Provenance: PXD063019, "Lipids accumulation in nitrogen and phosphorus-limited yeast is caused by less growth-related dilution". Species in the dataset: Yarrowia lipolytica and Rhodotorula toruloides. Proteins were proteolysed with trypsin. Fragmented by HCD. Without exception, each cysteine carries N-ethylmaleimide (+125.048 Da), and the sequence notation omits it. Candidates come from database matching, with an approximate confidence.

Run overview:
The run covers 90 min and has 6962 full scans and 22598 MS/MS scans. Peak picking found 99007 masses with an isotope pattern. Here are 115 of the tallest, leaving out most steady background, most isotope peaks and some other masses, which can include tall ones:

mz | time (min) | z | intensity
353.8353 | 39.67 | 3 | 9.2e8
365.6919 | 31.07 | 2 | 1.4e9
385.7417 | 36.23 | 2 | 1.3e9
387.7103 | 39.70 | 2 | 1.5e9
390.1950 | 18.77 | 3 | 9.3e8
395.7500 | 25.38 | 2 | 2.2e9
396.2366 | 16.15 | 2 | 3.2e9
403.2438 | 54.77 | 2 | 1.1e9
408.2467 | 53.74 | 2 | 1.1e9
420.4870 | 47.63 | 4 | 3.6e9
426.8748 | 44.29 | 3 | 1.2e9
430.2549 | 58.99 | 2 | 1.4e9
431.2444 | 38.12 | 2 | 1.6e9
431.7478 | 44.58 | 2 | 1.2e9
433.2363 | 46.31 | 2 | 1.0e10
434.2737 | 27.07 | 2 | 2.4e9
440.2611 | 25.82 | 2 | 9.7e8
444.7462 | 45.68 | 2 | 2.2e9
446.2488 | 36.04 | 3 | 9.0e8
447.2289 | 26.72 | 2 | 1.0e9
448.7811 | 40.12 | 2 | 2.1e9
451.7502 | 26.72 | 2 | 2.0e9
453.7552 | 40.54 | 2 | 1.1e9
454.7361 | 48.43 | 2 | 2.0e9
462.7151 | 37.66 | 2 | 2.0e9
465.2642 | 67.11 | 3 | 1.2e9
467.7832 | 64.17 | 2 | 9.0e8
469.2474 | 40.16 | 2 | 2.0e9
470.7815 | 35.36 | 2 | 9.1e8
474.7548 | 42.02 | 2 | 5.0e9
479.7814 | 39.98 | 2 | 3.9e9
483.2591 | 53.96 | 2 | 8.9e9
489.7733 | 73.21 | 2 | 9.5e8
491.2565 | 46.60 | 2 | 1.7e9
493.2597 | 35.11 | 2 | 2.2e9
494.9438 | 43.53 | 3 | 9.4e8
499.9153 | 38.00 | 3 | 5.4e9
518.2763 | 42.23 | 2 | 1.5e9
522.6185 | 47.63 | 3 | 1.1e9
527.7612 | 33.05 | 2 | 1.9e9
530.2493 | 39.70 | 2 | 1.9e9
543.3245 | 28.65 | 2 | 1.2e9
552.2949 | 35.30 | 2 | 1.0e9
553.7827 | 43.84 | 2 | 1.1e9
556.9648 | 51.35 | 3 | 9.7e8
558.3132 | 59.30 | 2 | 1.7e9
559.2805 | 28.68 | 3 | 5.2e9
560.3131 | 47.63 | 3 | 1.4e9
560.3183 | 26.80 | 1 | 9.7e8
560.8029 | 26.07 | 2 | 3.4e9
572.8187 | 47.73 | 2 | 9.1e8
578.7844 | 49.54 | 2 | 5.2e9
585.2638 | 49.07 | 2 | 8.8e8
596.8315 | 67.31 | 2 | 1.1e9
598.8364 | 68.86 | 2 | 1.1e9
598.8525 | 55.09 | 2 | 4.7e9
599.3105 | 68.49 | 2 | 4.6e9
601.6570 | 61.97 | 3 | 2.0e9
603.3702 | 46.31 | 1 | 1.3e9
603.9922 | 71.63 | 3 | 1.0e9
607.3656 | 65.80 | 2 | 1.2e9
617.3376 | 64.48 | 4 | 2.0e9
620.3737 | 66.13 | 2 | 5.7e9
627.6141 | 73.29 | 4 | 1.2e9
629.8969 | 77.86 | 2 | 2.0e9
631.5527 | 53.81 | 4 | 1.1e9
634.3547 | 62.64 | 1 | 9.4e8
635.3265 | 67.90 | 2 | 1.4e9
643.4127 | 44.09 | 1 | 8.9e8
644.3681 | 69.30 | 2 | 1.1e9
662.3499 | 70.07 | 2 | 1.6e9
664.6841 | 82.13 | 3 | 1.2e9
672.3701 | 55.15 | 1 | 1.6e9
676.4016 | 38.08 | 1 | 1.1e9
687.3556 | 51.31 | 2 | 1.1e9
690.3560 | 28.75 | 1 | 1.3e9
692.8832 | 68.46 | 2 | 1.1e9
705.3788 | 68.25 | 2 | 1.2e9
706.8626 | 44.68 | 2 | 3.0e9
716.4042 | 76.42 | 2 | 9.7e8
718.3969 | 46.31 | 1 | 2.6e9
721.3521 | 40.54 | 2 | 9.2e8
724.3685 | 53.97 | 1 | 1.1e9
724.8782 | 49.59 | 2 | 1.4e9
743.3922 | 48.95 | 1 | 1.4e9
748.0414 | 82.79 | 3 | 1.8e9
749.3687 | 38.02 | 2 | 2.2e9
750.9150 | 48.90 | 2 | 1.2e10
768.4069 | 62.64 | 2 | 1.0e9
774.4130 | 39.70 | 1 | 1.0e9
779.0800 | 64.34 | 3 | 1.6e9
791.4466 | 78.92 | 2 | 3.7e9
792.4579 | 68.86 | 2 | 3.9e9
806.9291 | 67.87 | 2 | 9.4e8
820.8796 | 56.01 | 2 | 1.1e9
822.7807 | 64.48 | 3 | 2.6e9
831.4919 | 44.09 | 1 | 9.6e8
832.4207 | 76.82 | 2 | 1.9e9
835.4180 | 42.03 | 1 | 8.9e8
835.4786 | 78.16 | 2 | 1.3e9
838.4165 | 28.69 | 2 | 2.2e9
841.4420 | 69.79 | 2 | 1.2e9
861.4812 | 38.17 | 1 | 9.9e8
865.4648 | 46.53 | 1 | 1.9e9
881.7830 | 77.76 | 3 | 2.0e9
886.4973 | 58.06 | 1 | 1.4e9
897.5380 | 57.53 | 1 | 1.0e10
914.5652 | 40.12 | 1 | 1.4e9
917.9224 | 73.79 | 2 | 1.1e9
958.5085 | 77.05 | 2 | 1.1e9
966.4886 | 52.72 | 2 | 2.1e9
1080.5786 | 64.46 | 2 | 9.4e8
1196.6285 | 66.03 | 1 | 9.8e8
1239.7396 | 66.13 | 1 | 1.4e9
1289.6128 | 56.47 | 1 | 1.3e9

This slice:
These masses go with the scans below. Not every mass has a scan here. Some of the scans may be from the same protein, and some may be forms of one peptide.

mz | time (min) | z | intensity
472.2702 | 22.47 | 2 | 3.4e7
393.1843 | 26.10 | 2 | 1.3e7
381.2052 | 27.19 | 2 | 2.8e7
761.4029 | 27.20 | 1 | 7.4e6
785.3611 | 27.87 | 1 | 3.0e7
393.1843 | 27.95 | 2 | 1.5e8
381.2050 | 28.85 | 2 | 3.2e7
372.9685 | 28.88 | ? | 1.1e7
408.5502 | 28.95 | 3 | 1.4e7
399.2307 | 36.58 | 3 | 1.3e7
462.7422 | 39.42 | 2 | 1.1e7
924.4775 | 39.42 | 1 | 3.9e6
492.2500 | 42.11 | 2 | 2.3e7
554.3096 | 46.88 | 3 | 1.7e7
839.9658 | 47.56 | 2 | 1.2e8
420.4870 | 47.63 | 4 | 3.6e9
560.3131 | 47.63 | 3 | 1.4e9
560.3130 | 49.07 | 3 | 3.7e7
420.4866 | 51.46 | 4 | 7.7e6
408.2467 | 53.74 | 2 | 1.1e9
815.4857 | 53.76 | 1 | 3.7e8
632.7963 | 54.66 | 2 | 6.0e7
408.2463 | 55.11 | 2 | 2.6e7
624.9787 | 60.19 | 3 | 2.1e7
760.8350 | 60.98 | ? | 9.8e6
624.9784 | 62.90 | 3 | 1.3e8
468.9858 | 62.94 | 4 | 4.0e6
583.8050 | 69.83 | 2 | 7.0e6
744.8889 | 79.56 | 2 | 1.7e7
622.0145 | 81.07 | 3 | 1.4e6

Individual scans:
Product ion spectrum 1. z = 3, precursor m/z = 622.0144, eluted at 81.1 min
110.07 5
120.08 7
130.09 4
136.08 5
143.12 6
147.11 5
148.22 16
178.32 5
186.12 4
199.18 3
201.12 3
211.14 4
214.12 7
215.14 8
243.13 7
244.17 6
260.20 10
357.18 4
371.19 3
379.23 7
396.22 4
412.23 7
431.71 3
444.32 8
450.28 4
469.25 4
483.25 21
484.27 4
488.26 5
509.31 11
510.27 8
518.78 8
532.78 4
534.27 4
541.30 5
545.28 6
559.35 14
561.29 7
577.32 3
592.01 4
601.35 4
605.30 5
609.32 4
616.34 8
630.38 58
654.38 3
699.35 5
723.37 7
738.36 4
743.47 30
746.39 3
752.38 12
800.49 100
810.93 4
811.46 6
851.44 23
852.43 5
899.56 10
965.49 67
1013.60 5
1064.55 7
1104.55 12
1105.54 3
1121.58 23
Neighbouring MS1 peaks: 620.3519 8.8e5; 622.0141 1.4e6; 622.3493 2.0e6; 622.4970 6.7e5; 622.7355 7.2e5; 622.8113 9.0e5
Assignments:
y1 147.11
y2 260.20
y4 444.32
y5 559.35
y6 630.38
y7 743.47
y8 800.49
y9 899.56
y9 2+ 450.28
y10 1013.60
y16 2+ 811.46
b2 243.13
b5 534.27
b6 605.30
b7 752.38
b8 851.44
b9 965.49
b9 2+ 483.25
b10 1064.55
b10 2+ 532.78
b11 1121.58
b11 2+ 561.29
b15 2+ 746.39
y1-NH3 130.09
b11-NH3 1104.55
b12-NH3 2+ 609.32
a2 215.14
precursor-NH3 3+ 616.34
internal VN-CO 186.12
internal VN 214.12
internal GLAD 357.18
internal LADA 371.19
Imm-H 110.07
Imm-F 120.08
Plausible peptides:
* LEGPHAFVNVGLADAILK (99%)

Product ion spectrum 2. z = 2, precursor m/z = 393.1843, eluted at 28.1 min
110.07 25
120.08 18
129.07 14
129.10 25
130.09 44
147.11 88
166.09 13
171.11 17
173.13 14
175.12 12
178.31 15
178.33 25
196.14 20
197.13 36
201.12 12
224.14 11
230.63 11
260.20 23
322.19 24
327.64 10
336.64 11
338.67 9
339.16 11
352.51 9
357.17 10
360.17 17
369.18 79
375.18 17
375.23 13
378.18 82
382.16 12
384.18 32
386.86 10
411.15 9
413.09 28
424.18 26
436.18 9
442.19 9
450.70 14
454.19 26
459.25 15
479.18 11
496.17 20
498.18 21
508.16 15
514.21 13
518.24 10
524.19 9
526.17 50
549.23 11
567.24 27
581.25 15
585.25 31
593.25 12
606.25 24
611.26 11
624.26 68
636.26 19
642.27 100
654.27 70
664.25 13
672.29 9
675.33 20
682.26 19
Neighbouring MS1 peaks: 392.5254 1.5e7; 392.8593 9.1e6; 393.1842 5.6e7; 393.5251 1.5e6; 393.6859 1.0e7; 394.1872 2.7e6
Assignments:
y1 147.11
y2 260.20
y3 375.23
y4 514.21
y5 585.25
y6 672.29
y6 2+ 336.64
b2 201.12
b4 411.15
b5 526.17
y1-H2O 129.10
y1-NH3 130.09
y5-H2O 567.24
y6-H2O 654.27
y6-H2O 2+ 327.64
b5-H2O 508.16
a2 173.13
a5 498.18
precursor-H2O 2+ 384.18
internal SAD[+23.9581]D 413.09
Plausible peptides:
* ISADDIK with an aluminium ion in place of three protons (+23.958 Da) (unlocalised) (90%)

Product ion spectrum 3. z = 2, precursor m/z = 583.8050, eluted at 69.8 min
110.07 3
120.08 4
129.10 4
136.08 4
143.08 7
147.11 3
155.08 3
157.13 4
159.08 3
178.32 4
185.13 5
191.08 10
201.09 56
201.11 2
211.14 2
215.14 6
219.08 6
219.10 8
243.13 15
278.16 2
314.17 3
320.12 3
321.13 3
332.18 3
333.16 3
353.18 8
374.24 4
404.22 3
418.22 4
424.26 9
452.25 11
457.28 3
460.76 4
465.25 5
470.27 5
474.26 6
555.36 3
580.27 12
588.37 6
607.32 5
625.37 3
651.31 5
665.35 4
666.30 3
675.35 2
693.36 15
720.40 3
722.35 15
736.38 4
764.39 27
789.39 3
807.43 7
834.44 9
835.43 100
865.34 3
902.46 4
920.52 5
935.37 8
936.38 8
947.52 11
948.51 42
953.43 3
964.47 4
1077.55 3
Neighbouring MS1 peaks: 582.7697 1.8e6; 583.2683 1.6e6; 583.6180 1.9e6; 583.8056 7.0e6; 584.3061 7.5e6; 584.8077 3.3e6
Assignments:
y2 219.10
y3 332.18
b4 465.25
b5 580.27
b6 693.36
b7 764.39
b8 835.43
b8 2+ 418.22
b9 948.51
b10 1077.55
y2-H2O 201.09
y3-H2O 314.17
b6-H2O 675.35
a8 807.43
a9 920.52
internal AA 143.08
internal IA-CO 157.13
internal IA 185.13
internal LE-CO 215.14
internal LE 243.13
Imm-H 110.07
Plausible peptides:
* LDVHDIAALEA (99%)

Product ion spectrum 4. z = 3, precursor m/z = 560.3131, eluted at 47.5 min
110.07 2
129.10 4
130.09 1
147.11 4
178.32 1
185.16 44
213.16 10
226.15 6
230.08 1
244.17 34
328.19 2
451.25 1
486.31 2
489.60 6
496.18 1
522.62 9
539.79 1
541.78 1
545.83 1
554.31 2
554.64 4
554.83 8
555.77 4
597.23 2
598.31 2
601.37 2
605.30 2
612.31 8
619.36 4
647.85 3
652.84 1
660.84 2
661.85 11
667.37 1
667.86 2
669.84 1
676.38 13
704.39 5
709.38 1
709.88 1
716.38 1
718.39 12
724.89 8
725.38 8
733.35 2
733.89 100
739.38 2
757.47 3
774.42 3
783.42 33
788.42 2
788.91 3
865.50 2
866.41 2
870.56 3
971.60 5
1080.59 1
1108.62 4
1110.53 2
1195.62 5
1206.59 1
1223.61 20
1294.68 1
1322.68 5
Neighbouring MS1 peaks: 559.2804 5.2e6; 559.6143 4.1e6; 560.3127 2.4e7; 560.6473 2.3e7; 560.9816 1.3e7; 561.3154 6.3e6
Assignments:
y1 147.11
y2 244.17
y5 601.37
y6 757.47
y7 870.56
y8 971.60
y8 2+ 486.31
y9 2+ 554.83
y10 2+ 619.36
y11 2+ 676.38
y11 3+ 451.25
y12 2+ 733.89
y12 3+ 489.60
y13 2+ 783.42
y13 3+ 522.62
b2 213.16
b3 328.19
b9 2+ 539.79
b11 1322.68
b11 2+ 661.85
b12 2+ 718.39
y1-H2O 129.10
y1-NH3 130.09
y2-H2O 226.15
y9-H2O 2+ 545.83
y11-H2O 2+ 667.37
y11-NH3 2+ 667.86
y12-H2O 2+ 724.89
y12-NH3 2+ 725.38
y13-H2O 2+ 774.42
b11-H2O 2+ 652.84
b12-H2O 2+ 709.38
b12-NH3 2+ 709.88
a2 185.16
a11 1294.68
precursor-H2O 3+ 554.31
precursor-NH3 3+ 554.64
internal DN 230.08
internal DNEH 496.18
Imm-H 110.07
Plausible peptides:
* LVDNEHTIRPFIPK (99%)

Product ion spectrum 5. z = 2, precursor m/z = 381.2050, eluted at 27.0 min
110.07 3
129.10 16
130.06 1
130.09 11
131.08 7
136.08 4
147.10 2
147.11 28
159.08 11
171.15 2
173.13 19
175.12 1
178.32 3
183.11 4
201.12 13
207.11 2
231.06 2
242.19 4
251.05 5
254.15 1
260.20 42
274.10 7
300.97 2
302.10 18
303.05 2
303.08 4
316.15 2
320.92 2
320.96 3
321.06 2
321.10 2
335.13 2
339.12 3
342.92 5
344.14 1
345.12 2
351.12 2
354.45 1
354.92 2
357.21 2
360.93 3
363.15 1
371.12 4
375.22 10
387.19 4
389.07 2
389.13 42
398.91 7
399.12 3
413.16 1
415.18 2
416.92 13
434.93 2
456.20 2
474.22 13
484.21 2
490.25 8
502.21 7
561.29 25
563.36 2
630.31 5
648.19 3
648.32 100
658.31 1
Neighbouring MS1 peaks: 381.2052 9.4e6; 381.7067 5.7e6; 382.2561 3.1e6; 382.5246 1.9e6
Compared with scan 2, this peptide measures about 23.96 Da lighter. Recurring here: scan 2's b2, y1, y2 and y3. Moved by the same mass: that scan's b4 to 387.19, b5 to 502.21, y4 to 490.25, y5 to 561.29, y6 to 648.32.
Assignments:
y1 147.11
y2 260.20
y3 375.22
y4 490.25
y5 561.29
y6 648.32
b2 201.12
b4 387.19
b5 502.21
y1-H2O 129.10
y1-NH3 130.09
y2-H2O 242.19
y3-H2O 357.21
y6-H2O 630.31
y6-NH3 2+ 316.15
b2-H2O 183.11
b3-H2O 254.15
b5-H2O 484.21
a2 173.13
a5 474.22
internal SA-CO 131.08
internal SA 159.08
internal DD 231.06
internal SAD 274.10
internal ADD 302.10
internal SADD 389.13
internal ADDI 415.18
Plausible peptides:
* ISADDIK (99%)

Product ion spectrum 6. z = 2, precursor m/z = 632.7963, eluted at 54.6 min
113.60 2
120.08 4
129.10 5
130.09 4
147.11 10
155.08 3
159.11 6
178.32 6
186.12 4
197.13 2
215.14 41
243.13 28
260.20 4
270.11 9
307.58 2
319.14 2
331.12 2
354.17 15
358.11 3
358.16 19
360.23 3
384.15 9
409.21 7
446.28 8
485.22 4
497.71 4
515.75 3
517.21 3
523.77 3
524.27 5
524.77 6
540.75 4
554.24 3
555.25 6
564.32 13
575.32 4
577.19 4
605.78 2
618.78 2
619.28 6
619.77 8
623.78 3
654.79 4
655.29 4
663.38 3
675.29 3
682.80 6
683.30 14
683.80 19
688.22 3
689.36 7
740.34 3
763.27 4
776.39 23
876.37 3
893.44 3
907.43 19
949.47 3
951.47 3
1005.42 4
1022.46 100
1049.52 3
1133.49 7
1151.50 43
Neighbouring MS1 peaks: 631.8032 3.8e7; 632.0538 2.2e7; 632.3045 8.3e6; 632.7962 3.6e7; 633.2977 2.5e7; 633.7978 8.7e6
Assignments:
y1 147.11
y2 260.20
y3 446.28
y4 575.32
y5 689.36
y6 776.39
y7 907.43
y8 1022.46
y9 1151.50
b2 243.13
b3 358.16
y1-H2O 129.10
y1-NH3 130.09
y9-H2O 1133.49
a2 215.14
internal SNE 331.12
Plausible peptides:
* IEDMSNEWIK (99%)
Further peaks fit a co-eluting peptide: SVEM[+15.9949]HHEQLEAGLPGDNVGFNVK, 4+, precursor 631.55. Ions: y3 360.23, y5 564.32, y6 663.38, y9 949.47

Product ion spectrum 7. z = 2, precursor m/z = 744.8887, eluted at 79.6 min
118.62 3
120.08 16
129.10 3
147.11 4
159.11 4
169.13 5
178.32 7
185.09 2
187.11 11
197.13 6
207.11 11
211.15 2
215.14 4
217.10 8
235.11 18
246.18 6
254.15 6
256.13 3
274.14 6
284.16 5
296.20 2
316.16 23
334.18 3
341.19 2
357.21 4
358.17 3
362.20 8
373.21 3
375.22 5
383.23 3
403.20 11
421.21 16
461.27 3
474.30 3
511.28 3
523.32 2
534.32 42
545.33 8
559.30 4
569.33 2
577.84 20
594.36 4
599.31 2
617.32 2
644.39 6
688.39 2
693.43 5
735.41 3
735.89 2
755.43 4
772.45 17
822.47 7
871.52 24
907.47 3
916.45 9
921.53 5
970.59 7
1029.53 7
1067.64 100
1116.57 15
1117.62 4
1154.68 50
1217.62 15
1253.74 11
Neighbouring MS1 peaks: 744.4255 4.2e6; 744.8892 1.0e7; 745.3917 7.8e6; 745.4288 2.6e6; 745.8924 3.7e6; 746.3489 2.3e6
Assignments:
y1 147.11
y3 362.20
y4 461.27
y6 688.39
y7 916.45
y8 1029.53
y9 1116.57
y10 1217.62
b4 373.21
y1-H2O 129.10
b3-H2O 254.15
precursor-H2O 2+ 735.89
Plausible peptides:
* ASLTSLCNLVTNK (90%)

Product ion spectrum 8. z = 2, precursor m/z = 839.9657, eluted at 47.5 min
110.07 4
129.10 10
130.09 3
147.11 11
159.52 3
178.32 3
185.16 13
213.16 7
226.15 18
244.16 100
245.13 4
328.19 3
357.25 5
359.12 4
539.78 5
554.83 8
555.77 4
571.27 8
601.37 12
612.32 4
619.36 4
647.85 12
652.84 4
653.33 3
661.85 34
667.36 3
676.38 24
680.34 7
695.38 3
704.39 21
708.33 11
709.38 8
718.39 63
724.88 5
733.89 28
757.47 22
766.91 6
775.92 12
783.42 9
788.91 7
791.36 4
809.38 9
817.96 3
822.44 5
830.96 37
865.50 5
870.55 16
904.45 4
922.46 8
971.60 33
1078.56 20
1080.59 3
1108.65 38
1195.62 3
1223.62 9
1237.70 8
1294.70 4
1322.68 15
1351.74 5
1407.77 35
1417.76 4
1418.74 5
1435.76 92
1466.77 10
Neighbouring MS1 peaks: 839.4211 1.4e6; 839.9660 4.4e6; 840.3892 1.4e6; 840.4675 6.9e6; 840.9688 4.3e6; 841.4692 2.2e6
Same neutral mass as scan 4, in a different charge state and at about the same time. Shared peaks include that scan's y6, y7, y8, y9 2+, y10 2+, y11 2+, y12 2+ and y13 2+.
Assignments:
y1 147.11
y2 244.16
y3 357.25
y5 601.37
y6 757.47
y7 870.55
y8 971.60
y9 1108.65
y9 2+ 554.83
y10 1237.70
y10 2+ 619.36
y11 1351.74
y11 2+ 676.38
y12 1466.77
y12 2+ 733.89
y13 2+ 783.42
b2 213.16
b3 328.19
b5 571.27
b6 708.33
b7 809.38
b8 922.46
b9 1078.56
b9 2+ 539.78
b11 1322.68
b11 2+ 661.85
b12 1435.76
b12 2+ 718.39
b13 2+ 766.91
y1-H2O 129.10
y1-NH3 130.09
y2-H2O 226.15
y12-H2O 2+ 724.88
b7-H2O 791.36
b8-H2O 904.45
b11-H2O 2+ 652.84
b11-NH3 2+ 653.33
b12-H2O 1417.76
b12-NH3 1418.74
b12-H2O 2+ 709.38
a2 185.16
a6 680.34
a11 1294.70
a12 1407.77
precursor-H2O 2+ 830.96
internal PF 245.13
internal DNE 359.12
Imm-H 110.07
Plausible peptides:
* LVDNEHTIRPFIPK (99%)

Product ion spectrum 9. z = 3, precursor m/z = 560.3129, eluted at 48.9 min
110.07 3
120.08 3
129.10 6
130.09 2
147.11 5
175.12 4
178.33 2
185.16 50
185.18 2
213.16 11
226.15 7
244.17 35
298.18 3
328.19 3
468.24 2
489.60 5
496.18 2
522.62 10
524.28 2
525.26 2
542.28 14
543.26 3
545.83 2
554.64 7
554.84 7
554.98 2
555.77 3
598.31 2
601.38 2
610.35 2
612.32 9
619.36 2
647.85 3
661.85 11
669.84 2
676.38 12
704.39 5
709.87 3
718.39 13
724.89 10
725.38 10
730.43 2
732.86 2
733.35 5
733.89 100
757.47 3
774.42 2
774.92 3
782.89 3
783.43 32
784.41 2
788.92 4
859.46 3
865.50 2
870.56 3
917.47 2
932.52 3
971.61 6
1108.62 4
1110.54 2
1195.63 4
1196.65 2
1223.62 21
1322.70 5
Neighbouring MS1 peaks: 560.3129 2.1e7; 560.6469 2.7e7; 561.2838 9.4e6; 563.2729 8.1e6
The same neutral mass as scan 8, in a different charge state. The peaks in common include scan 8's y6, y7, y8, y9 2+, y10 2+, y11 2+, y12 2+ and y13 2+.
Assignments:
y1 147.11
y2 244.17
y5 601.38
y6 757.47
y7 870.56
y8 971.61
y9 2+ 554.84
y10 2+ 619.36
y11 2+ 676.38
y12 2+ 733.89
y12 3+ 489.60
y13 2+ 783.43
y13 3+ 522.62
b2 213.16
b3 328.19
b11 1322.70
b11 2+ 661.85
b12 2+ 718.39
y1-H2O 129.10
y1-NH3 130.09
y2-H2O 226.15
y9-H2O 2+ 545.83
y10-H2O 2+ 610.35
y12-H2O 2+ 724.89
y12-NH3 2+ 725.38
y13-H2O 2+ 774.42
y13-NH3 2+ 774.92
b12-NH3 2+ 709.87
a2 185.16
precursor-NH3 3+ 554.64
internal DNEH 496.18
Imm-H 110.07
Imm-F 120.08
Plausible peptides:
* LVDNEHTIRPFIPK (99%)

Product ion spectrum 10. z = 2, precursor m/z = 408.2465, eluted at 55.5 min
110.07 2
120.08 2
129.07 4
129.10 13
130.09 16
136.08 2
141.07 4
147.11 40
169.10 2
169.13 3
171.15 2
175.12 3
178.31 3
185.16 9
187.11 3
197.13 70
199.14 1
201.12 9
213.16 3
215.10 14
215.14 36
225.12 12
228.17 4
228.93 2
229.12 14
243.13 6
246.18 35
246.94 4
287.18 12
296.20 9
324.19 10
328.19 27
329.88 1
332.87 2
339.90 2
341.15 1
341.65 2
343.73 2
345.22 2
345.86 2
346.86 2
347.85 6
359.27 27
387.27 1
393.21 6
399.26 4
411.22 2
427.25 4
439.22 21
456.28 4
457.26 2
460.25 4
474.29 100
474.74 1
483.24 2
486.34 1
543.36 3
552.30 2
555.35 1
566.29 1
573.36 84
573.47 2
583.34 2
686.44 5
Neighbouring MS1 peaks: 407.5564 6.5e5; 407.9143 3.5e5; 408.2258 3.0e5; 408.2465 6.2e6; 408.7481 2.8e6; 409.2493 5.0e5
Assignments:
y1 147.11
y2 246.18
y3 359.27
y4 474.29
y5 573.36
y5 2+ 287.18
y6 686.44
y6 2+ 343.73
b2 243.13
y1-H2O 129.10
y1-NH3 130.09
y2-H2O 228.17
y4-H2O 456.28
y4-NH3 457.26
y5-H2O 555.35
b2-H2O 225.12
b3-H2O 324.19
b4-H2O 439.22
b5-H2O 552.30
a2 215.14
internal LV-CO 185.16
internal VD-CO 187.11
internal DL-CO 201.12
internal LV 213.16
internal VD 215.10
internal DL 229.12
internal LVD 328.19
internal VDLV 427.25
Plausible peptides:
* ELVDLVK (99%)

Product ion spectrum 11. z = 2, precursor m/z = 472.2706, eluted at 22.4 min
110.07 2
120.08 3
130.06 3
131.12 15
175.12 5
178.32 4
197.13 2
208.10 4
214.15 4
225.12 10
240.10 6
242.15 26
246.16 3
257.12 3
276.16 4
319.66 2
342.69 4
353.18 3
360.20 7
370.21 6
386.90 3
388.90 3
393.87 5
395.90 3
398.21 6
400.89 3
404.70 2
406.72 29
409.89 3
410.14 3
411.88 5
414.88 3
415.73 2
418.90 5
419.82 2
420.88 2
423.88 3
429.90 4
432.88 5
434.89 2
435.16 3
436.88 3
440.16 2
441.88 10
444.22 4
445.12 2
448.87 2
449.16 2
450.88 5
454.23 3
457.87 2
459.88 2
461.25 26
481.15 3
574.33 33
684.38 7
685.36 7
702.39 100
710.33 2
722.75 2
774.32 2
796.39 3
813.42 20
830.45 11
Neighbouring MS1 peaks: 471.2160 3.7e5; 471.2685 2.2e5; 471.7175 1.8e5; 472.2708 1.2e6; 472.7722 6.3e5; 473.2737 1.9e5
Assignments:
y1 175.12
y2 246.16
y3 360.20
y4 461.25
y5 574.33
y6 702.39
y7 830.45
y7 2+ 415.73
b2 242.15
b3 370.21
y4-NH3 444.22
y6-H2O 684.38
y6-NH3 685.36
y6-H2O 2+ 342.69
y7-NH3 813.42
y7-H2O 2+ 406.72
b2-NH3 225.12
b3-NH3 353.18
a2 214.15
internal QQ 257.12
Plausible peptides:
* IQQLTNAR (99%)

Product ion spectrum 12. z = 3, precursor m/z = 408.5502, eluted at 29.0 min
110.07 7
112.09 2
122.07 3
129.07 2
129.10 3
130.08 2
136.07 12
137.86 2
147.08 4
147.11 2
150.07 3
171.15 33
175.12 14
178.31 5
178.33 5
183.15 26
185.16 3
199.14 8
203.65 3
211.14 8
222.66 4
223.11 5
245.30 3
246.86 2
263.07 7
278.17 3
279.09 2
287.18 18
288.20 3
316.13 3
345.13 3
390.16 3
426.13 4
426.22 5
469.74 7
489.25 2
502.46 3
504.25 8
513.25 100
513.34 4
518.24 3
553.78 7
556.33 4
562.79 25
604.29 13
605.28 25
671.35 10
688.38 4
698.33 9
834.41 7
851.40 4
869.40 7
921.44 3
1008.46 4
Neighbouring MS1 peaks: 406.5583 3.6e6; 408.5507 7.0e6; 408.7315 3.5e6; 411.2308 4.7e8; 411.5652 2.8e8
Assignments:
y1 175.12
y3 2+ 222.66
y4 2+ 287.18
y6 2+ 426.22
y7 2+ 469.74
y8 2+ 513.25
y9 2+ 562.79
b2 199.14
y4-H2O 2+ 278.17
y5-NH3 671.35
y6-NH3 834.41
y7-NH3 921.44
y8-H2O 2+ 504.25
y9-H2O 2+ 553.78
a2 171.15
internal YD 279.09
Imm-R-NH3 112.09
Imm-Y 136.07
Plausible peptides:
* VVSSYDELRR (99%)

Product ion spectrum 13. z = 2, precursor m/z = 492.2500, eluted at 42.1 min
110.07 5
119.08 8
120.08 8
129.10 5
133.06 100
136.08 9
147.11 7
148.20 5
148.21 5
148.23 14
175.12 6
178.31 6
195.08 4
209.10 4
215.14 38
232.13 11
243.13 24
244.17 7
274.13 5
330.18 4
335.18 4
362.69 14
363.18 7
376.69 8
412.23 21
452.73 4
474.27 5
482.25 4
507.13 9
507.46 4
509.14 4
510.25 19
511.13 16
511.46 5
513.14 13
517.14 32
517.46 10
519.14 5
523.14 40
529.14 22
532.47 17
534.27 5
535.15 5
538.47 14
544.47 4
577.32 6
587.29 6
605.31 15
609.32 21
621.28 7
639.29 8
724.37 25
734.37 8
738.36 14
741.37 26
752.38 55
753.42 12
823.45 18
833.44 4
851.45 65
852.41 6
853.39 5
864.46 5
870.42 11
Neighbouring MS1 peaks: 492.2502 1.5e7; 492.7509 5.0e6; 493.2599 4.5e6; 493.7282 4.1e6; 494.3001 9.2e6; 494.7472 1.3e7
Relative to scan 1, the neutral mass is about 880.54 Da lighter. The peaks in common include scan 1's b2, b5, b6, b7 and b8.
Assignments:
y1 133.06
y2 232.13
y5 587.29
y7 741.37
y8 870.42
b2 243.13
b5 534.27
b6 605.31
b7 752.38
b7 2+ 376.69
b8 851.45
y8-H2O 852.41
y8-NH3 853.39
b7-H2O 734.37
b8-H2O 833.44
a2 215.14
a6 577.32
a8 823.45
internal HA 209.10
internal GPHA 363.18
Imm-H 110.07
Imm-F 120.08
Plausible peptides:
* LEGPHAFVN (99%)

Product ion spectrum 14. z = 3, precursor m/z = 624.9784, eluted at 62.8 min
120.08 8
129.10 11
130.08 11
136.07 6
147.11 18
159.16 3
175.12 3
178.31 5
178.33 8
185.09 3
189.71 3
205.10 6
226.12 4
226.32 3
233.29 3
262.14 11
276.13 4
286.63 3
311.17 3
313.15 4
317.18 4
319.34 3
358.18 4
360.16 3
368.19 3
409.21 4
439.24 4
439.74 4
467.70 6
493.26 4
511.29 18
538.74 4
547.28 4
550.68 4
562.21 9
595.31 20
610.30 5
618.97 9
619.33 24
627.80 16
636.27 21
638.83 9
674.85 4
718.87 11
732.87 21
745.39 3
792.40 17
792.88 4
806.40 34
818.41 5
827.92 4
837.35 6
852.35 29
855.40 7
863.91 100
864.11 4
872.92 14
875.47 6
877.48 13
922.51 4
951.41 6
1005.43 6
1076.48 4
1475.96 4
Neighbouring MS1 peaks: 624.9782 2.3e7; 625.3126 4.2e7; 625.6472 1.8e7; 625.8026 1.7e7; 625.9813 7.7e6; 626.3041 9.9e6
Assignments:
y1 147.11
y2 262.14
y3 409.21
y7 922.51
y8 2+ 511.29
y10 2+ 619.33
b3 358.18
b5 636.27
b7 852.35
b8 951.41
b10 2+ 627.80
b12 2+ 732.87
b13 2+ 806.40
b14 2+ 863.91
y1-H2O 129.10
y1-NH3 130.08
b6-H2O 2+ 360.16
b8-NH3 2+ 467.70
b14-NH3 2+ 855.40
precursor-H2O 3+ 618.97
Imm-F 120.08
Imm-Y 136.07
Plausible peptides:
* RSNYDTDVFRPLFDK (99%)

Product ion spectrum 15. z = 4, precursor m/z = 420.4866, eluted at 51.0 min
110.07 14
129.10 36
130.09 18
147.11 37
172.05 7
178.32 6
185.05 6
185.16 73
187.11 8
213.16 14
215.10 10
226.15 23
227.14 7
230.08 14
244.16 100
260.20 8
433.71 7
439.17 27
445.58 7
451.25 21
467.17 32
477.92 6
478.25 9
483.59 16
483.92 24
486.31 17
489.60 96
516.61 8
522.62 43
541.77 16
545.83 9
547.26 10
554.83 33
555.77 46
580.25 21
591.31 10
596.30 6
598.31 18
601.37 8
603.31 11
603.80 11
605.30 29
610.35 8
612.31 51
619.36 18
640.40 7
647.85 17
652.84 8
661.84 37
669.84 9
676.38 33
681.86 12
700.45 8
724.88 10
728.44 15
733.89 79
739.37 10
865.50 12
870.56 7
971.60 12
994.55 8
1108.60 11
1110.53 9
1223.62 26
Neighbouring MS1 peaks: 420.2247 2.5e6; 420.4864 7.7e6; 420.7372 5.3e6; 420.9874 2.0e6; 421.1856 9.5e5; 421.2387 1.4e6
The same neutral mass as scan 4, in a different charge state, but 4 min later. Recurring here: that scan's y8 2+, y9 2+, y10 2+, y11 2+, y11 3+, y12 2+, y12 3+ and y13 3+.
Assignments:
y1 147.11
y2 244.16
y5 601.37
y7 870.56
y8 971.60
y8 2+ 486.31
y9 2+ 554.83
y10 2+ 619.36
y11 2+ 676.38
y11 3+ 451.25
y12 2+ 733.89
y12 3+ 489.60
y13 3+ 522.62
b2 213.16
b11 2+ 661.84
y1-H2O 129.10
y1-NH3 130.09
y2-H2O 226.15
y2-NH3 227.14
y9-H2O 2+ 545.83
y10-H2O 2+ 610.35
y12-H2O 2+ 724.88
b11-H2O 2+ 652.84
a2 185.16
internal VD-CO 187.11
internal VD 215.10
internal DN 230.08
Imm-H 110.07
Plausible peptides:
* LVDNEHTIRPFIPK (99%)

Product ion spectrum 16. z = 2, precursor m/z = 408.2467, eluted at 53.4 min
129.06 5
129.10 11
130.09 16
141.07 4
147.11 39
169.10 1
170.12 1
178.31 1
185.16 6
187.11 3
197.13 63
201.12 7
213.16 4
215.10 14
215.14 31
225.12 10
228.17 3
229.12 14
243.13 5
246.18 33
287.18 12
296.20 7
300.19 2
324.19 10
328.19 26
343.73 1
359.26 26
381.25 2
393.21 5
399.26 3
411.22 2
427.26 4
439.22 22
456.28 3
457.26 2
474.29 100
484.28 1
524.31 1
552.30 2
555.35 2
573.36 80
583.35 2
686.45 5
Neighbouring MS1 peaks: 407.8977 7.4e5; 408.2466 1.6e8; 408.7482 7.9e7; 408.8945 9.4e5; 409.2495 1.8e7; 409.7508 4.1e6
The same precursor as scan 10, but 2 min earlier. The peaks in common include scan 10's y1, y2, y3, y4, y5, y5 2+, y6 and y6 2+.
Assignments:
y1 147.11
y2 246.18
y3 359.26
y4 474.29
y5 573.36
y5 2+ 287.18
y6 686.45
y6 2+ 343.73
b2 243.13
y1-H2O 129.10
y1-NH3 130.09
y2-H2O 228.17
y4-H2O 456.28
y4-NH3 457.26
y5-H2O 555.35
b2-H2O 225.12
b3-H2O 324.19
b4-H2O 439.22
b5-H2O 552.30
a2 215.14
internal LV-CO 185.16
internal VD-CO 187.11
internal DL-CO 201.12
internal LV 213.16
internal VD 215.10
internal DL 229.12
internal LVD 328.19
internal VDLV 427.26
Plausible peptides:
* ELVDLVK (99%)

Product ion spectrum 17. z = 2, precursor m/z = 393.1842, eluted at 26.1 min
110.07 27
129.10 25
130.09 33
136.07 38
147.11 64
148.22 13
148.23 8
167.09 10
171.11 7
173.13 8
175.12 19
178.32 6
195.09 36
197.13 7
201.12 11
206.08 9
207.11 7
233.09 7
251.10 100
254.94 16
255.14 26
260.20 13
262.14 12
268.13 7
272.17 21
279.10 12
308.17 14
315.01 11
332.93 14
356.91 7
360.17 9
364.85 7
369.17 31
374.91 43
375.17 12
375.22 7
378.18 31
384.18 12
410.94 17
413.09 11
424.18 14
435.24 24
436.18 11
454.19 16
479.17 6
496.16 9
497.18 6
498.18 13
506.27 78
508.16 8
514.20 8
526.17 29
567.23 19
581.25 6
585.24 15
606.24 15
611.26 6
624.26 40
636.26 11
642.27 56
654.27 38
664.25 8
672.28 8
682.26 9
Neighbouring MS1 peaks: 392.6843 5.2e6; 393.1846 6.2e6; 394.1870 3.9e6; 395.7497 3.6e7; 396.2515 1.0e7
The same precursor as scan 2, but 2 min earlier. The peaks in common include scan 2's b2, b5, y1, y2, y3, y4, y5 and y6.
Assignments:
y1 147.11
y2 260.20
y3 375.22
y4 514.20
y5 585.24
y6 672.28
b2 201.12
b5 526.17
y1-H2O 129.10
y1-NH3 130.09
y4-NH3 497.18
y5-H2O 567.23
y6-H2O 654.27
b5-H2O 508.16
a2 173.13
a5 498.18
precursor-H2O 2+ 384.18
internal SAD[+23.9581]D 413.09
Plausible peptides:
* ISADDIK, carrying an aluminium ion in place of three protons (+23.958 Da) at an undetermined site (90%)

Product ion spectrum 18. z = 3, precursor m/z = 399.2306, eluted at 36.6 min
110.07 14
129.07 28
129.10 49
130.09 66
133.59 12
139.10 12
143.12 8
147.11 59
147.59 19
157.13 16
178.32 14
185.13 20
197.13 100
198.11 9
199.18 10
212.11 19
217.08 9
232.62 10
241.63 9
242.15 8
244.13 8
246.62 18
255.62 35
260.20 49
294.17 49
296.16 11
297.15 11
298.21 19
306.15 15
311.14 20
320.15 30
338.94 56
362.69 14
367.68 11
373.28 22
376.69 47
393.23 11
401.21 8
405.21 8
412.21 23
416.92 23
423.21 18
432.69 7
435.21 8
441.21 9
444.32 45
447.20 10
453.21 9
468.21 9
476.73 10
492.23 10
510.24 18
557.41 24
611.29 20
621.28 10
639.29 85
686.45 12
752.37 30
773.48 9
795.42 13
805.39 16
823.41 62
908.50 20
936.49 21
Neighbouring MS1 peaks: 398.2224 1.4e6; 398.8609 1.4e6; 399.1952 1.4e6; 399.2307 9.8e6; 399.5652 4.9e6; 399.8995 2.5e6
Assignments:
y1 147.11
y2 260.20
y3 373.28
y4 444.32
y5 557.41
y6 686.45
y7 773.48
b2 294.17
b2 2+ 147.59
b3 423.21
b3 2+ 212.11
b4 510.24
b4 2+ 255.62
b5 639.29
b5 2+ 320.15
b6 752.37
b6 2+ 376.69
b7 823.41
b7 2+ 412.21
b8 936.49
y1-H2O 129.10
y1-NH3 130.09
b4-H2O 492.23
b4-H2O 2+ 246.62
b5-H2O 621.28
b5-H2O 2+ 311.14
b6-H2O 2+ 367.68
b7-H2O 805.39
a5 611.29
a8 908.50
precursor-H2O 3+ 393.23
internal LA-CO 157.13
internal LA 185.13
internal ES 217.08
internal LAL 298.21
internal SELA 401.21
Imm-H 110.07
Plausible peptides:
* RHESELALLK (99%)

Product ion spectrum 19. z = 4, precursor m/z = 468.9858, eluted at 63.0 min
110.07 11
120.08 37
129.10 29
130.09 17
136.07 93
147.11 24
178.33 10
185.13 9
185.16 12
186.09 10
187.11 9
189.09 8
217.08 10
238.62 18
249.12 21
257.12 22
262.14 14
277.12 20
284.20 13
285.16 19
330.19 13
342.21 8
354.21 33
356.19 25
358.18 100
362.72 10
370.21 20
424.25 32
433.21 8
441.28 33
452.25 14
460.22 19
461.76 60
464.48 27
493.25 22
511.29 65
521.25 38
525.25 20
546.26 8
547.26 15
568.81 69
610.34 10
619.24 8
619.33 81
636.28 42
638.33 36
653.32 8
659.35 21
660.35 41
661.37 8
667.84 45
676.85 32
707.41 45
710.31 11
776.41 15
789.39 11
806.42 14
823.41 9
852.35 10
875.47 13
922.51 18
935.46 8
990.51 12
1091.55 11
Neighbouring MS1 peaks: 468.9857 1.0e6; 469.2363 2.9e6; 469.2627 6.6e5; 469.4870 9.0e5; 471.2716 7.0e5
The same neutral mass as scan 14, at another charge and at about the same time. Recurring here: scan 14's b3, b5, b7, y1, y2, y7 and y8 2+.
Assignments:
y1 147.11
y2 262.14
y5 619.33
y7 922.51
y7 2+ 461.76
y8 2+ 511.29
y9 2+ 568.81
y11 2+ 676.85
b3 358.18
b4 521.25
b5 636.28
b7 852.35
y1-H2O 129.10
y1-NH3 130.09
y10-H2O 2+ 610.34
y11-H2O 2+ 667.84
b5-NH3 619.24
a3 330.19
a4 493.25
precursor-H2O 4+ 464.48
internal DT-CO 189.09
internal DT 217.08
Imm-F 120.08
Imm-Y 136.07
Plausible peptides:
* RSNYDTDVFRPLFDK (99%)

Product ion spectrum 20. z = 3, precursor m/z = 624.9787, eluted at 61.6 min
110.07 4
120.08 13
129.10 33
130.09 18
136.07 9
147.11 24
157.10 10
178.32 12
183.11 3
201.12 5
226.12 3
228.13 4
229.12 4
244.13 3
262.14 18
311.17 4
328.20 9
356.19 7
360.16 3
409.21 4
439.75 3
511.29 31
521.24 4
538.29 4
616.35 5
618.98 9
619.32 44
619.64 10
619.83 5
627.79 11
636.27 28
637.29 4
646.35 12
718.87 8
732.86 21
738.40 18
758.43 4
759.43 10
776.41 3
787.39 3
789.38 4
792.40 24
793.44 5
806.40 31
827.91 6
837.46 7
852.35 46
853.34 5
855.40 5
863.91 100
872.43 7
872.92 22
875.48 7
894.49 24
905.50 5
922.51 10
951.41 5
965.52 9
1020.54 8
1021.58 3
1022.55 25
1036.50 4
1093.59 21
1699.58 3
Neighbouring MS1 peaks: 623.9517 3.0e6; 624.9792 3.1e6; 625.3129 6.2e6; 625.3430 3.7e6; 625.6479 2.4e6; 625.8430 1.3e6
The same neutral mass as scan 19, at another charge. Recurring here: scan 19's b4, b5, b7, y1, y2, y7 and y8 2+.
Assignments:
y1 147.11
y2 262.14
y3 409.21
y7 922.51
y8 1021.58
y8 2+ 511.29
y10 2+ 619.32
b4 521.24
b5 636.27
b7 852.35
b8 951.41
b10 2+ 627.79
b12 2+ 732.86
b13 2+ 806.40
b14 2+ 863.91
y1-H2O 129.10
y1-NH3 130.09
y2-H2O 244.13
b6-H2O 2+ 360.16
b14-NH3 2+ 855.40
precursor-H2O 3+ 618.98
Imm-F 120.08
Imm-Y 136.07
Plausible peptides:
* RSNYDTDVFRPLFDK (99%)
Further peaks fit a co-eluting peptide: GVAGAGVLSLYDK, 2+, precursor 625.34. Ions: b2 157.10, b3 228.13, b5 356.19, y6 738.40, y8 894.49, y9 965.52, y10 1022.55, y11 1093.59

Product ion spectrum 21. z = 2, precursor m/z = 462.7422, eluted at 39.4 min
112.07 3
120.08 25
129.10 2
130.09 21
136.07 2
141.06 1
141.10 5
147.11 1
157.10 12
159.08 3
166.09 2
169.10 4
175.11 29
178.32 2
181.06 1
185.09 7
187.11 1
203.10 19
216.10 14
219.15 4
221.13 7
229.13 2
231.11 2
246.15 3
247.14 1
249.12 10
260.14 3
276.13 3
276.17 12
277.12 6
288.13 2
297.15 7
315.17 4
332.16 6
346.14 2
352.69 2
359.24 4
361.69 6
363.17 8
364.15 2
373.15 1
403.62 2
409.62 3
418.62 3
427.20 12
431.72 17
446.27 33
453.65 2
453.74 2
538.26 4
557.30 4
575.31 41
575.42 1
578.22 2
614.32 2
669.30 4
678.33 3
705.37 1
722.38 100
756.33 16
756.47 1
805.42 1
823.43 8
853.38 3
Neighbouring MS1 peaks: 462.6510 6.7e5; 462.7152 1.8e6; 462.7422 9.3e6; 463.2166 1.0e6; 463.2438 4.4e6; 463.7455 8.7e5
Assignments:
y2 246.15
y3 359.24
y4 446.27
y5 575.31
y6 722.38
y6 2+ 361.69
y7 823.43
b2 203.10
y2-NH3 229.13
y5-H2O 557.30
y6-H2O 2+ 352.69
y7-H2O 805.42
b2-H2O 185.09
b3-H2O 332.16
a2 175.11
precursor-H2O 2+ 453.74
internal TF-CO 221.13
internal TF-H2O 231.11
internal TF 249.12
internal FE 277.12
internal FES-H2O 346.14
internal FES 364.15
Imm-F 120.08
Plausible peptides:
* TTFESLAR (99%)
Further peaks fit a co-eluting peptide: APSMFDTR, 2+, precursor 462.72. Ions: b2 169.10, y2 276.17, y4 538.26, y5 669.30, y6 756.33, y7 853.38

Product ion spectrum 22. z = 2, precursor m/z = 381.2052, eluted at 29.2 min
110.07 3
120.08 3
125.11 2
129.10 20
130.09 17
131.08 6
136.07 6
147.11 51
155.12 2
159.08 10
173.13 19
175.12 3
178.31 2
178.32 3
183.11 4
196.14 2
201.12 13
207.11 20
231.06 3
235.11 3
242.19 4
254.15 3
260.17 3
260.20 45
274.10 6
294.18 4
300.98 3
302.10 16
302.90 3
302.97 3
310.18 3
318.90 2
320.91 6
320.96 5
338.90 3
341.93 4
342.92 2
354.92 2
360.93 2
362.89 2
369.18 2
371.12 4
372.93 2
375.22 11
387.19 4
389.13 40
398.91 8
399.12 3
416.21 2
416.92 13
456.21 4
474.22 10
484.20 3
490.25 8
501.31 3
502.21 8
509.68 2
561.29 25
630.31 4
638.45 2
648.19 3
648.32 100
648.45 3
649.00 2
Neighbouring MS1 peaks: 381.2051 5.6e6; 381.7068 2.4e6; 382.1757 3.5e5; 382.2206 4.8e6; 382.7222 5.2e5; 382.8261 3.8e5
Same precursor as scan 5, but 2 min later. Recurring here: that scan's b4, b5, y1, y2, y3, y4, y5 and y6.
Assignments:
y1 147.11
y2 260.20
y3 375.22
y4 490.25
y5 561.29
y6 648.32
b2 201.12
b4 387.19
b5 502.21
y1-H2O 129.10
y1-NH3 130.09
y2-H2O 242.19
y6-H2O 630.31
b2-H2O 183.11
b3-H2O 254.15
b4-H2O 369.18
b5-H2O 484.20
a2 173.13
a5 474.22
internal SA-CO 131.08
internal SA 159.08
internal DD 231.06
internal SAD 274.10
internal ADD 302.10
internal SADD 389.13
Plausible peptides:
* ISADDIK (99%)

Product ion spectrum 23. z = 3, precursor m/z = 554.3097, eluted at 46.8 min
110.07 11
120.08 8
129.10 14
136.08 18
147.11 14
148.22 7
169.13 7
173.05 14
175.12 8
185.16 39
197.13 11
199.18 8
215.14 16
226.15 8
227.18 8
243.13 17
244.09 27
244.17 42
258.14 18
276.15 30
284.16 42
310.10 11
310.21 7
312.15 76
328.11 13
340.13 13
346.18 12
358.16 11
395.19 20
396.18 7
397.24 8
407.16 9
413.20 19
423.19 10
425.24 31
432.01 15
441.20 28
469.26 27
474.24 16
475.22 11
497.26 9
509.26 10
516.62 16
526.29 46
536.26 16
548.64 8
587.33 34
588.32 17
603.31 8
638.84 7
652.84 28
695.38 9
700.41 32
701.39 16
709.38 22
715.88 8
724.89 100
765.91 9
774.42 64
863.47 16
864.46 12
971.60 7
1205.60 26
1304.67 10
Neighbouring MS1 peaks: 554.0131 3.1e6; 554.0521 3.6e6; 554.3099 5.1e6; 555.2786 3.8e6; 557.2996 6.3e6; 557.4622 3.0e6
Assignments:
y1 147.11
y2 244.17
y8 971.60
y12 2+ 724.89
y13 2+ 774.42
y13 3+ 516.62
b11 1304.67
b11 2+ 652.84
b12 2+ 709.38
y1-H2O 129.10
y2-H2O 226.15
y12-H2O 2+ 715.88
y13-NH3 2+ 765.91
a2 185.16
precursor-NH3 3+ 548.64
Imm-H 110.07
Imm-F 120.08
Plausible peptides:
* LVD[-18.0106]NEHTIRPFIPK (25%)
* LVDNE[-18.0106]HTIRPFIPK (15%)
* none of these (60%)

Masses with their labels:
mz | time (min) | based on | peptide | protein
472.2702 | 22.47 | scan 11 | IQQLTNAR | Alanine--tRNA ligase (A0A0K3C8S3)
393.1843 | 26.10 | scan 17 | ISADDIK with an aluminium ion in place of three protons (+23.958 Da) (unlocalised) | Elongation factor 3 (A0A0K3CMT4)
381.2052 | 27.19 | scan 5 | ISADDIK | Elongation factor 3 (A0A0K3CMT4)
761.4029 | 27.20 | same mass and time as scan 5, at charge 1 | ISADDIK | Elongation factor 3 (A0A0K3CMT4)
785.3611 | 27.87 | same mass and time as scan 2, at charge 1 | ISADDIK with an aluminium ion in place of three protons (+23.958 Da); the site is not settled | Elongation factor 3 (A0A0K3CMT4)
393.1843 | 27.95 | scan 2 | ISADDIK + an aluminium ion in place of three protons (+23.958 Da) (site open) | Elongation factor 3 (A0A0K3CMT4)
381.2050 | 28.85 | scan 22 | ISADDIK | Elongation factor 3 (A0A0K3CMT4)
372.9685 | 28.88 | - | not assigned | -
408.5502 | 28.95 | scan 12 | VVSSYDELRR | Alanine--tRNA ligase (A0A0K3C8S3)
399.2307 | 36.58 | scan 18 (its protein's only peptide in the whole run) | RHESELALLK | Uncharacterized protein (A0A2T0A272) (rests on one peptide)
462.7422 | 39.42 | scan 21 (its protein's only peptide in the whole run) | TTFESLAR | Thioredoxin family protein (A0A0K3CF02) (rests on one peptide)
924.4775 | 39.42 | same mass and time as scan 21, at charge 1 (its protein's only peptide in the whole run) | TTFESLAR | Thioredoxin family protein (A0A0K3CF02) (rests on one peptide)
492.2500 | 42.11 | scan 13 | LEGPHAFVN | Elongation factor 3 (A0A0K3CMT4)
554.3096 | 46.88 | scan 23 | LVD[-18.0106]NEHTIRPFIPK (only a guess) | Elongation factor 3 (A0A0K3CMT4), if the peptide is right
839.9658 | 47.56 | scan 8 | LVDNEHTIRPFIPK | Elongation factor 3 (A0A0K3CMT4)
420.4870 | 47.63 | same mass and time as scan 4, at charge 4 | LVDNEHTIRPFIPK | Elongation factor 3 (A0A0K3CMT4)
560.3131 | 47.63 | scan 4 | LVDNEHTIRPFIPK | Elongation factor 3 (A0A0K3CMT4)
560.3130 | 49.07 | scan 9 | LVDNEHTIRPFIPK | Elongation factor 3 (A0A0K3CMT4)
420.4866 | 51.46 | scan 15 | LVDNEHTIRPFIPK | Elongation factor 3 (A0A0K3CMT4)
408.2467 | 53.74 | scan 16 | ELVDLVK | Elongation factor 3 (A0A0K3CMT4)
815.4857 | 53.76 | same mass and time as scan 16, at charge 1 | ELVDLVK | Elongation factor 3 (A0A0K3CMT4)
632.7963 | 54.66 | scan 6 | IEDMSNEWIK | Alanine--tRNA ligase (A0A0K3C8S3)
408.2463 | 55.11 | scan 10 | ELVDLVK | Elongation factor 3 (A0A0K3CMT4)
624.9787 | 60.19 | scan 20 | RSNYDTDVFRPLFDK | Alanine--tRNA ligase (A0A0K3C8S3)
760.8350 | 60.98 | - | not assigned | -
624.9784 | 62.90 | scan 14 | RSNYDTDVFRPLFDK | Alanine--tRNA ligase (A0A0K3C8S3)
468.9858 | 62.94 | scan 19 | RSNYDTDVFRPLFDK | Alanine--tRNA ligase (A0A0K3C8S3)
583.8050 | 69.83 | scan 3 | LDVHDIAALEA | Alanine--tRNA ligase (A0A0K3C8S3)
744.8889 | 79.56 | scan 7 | ASLTSLCNLVTNK | Elongation factor 3 (A0A0K3CMT4)
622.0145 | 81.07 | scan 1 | LEGPHAFVNVGLADAILK | Elongation factor 3 (A0A0K3CMT4)

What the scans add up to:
- Scans 1, 2, 4, 5, 7, 8, 9, 10, 13, 15, 16, 17 and 22: 6 peptides of Elongation factor 3 (FGENESH: predicted gene_12.28, A0A0K3CMT4). These scans cover residues 14-20, 55-79, 219-231 and 304-317 of its 1073 residues. Scan 23 may belong here too.
- Scans 3, 6, 11, 12, 14, 19 and 20: 5 peptides of Alanine--tRNA ligase (FGENESH: predicted gene_2.62, A0A0K3C8S3). These scans cover residues 260-282, 474-484, 590-599 and 654-663 of its 957 residues.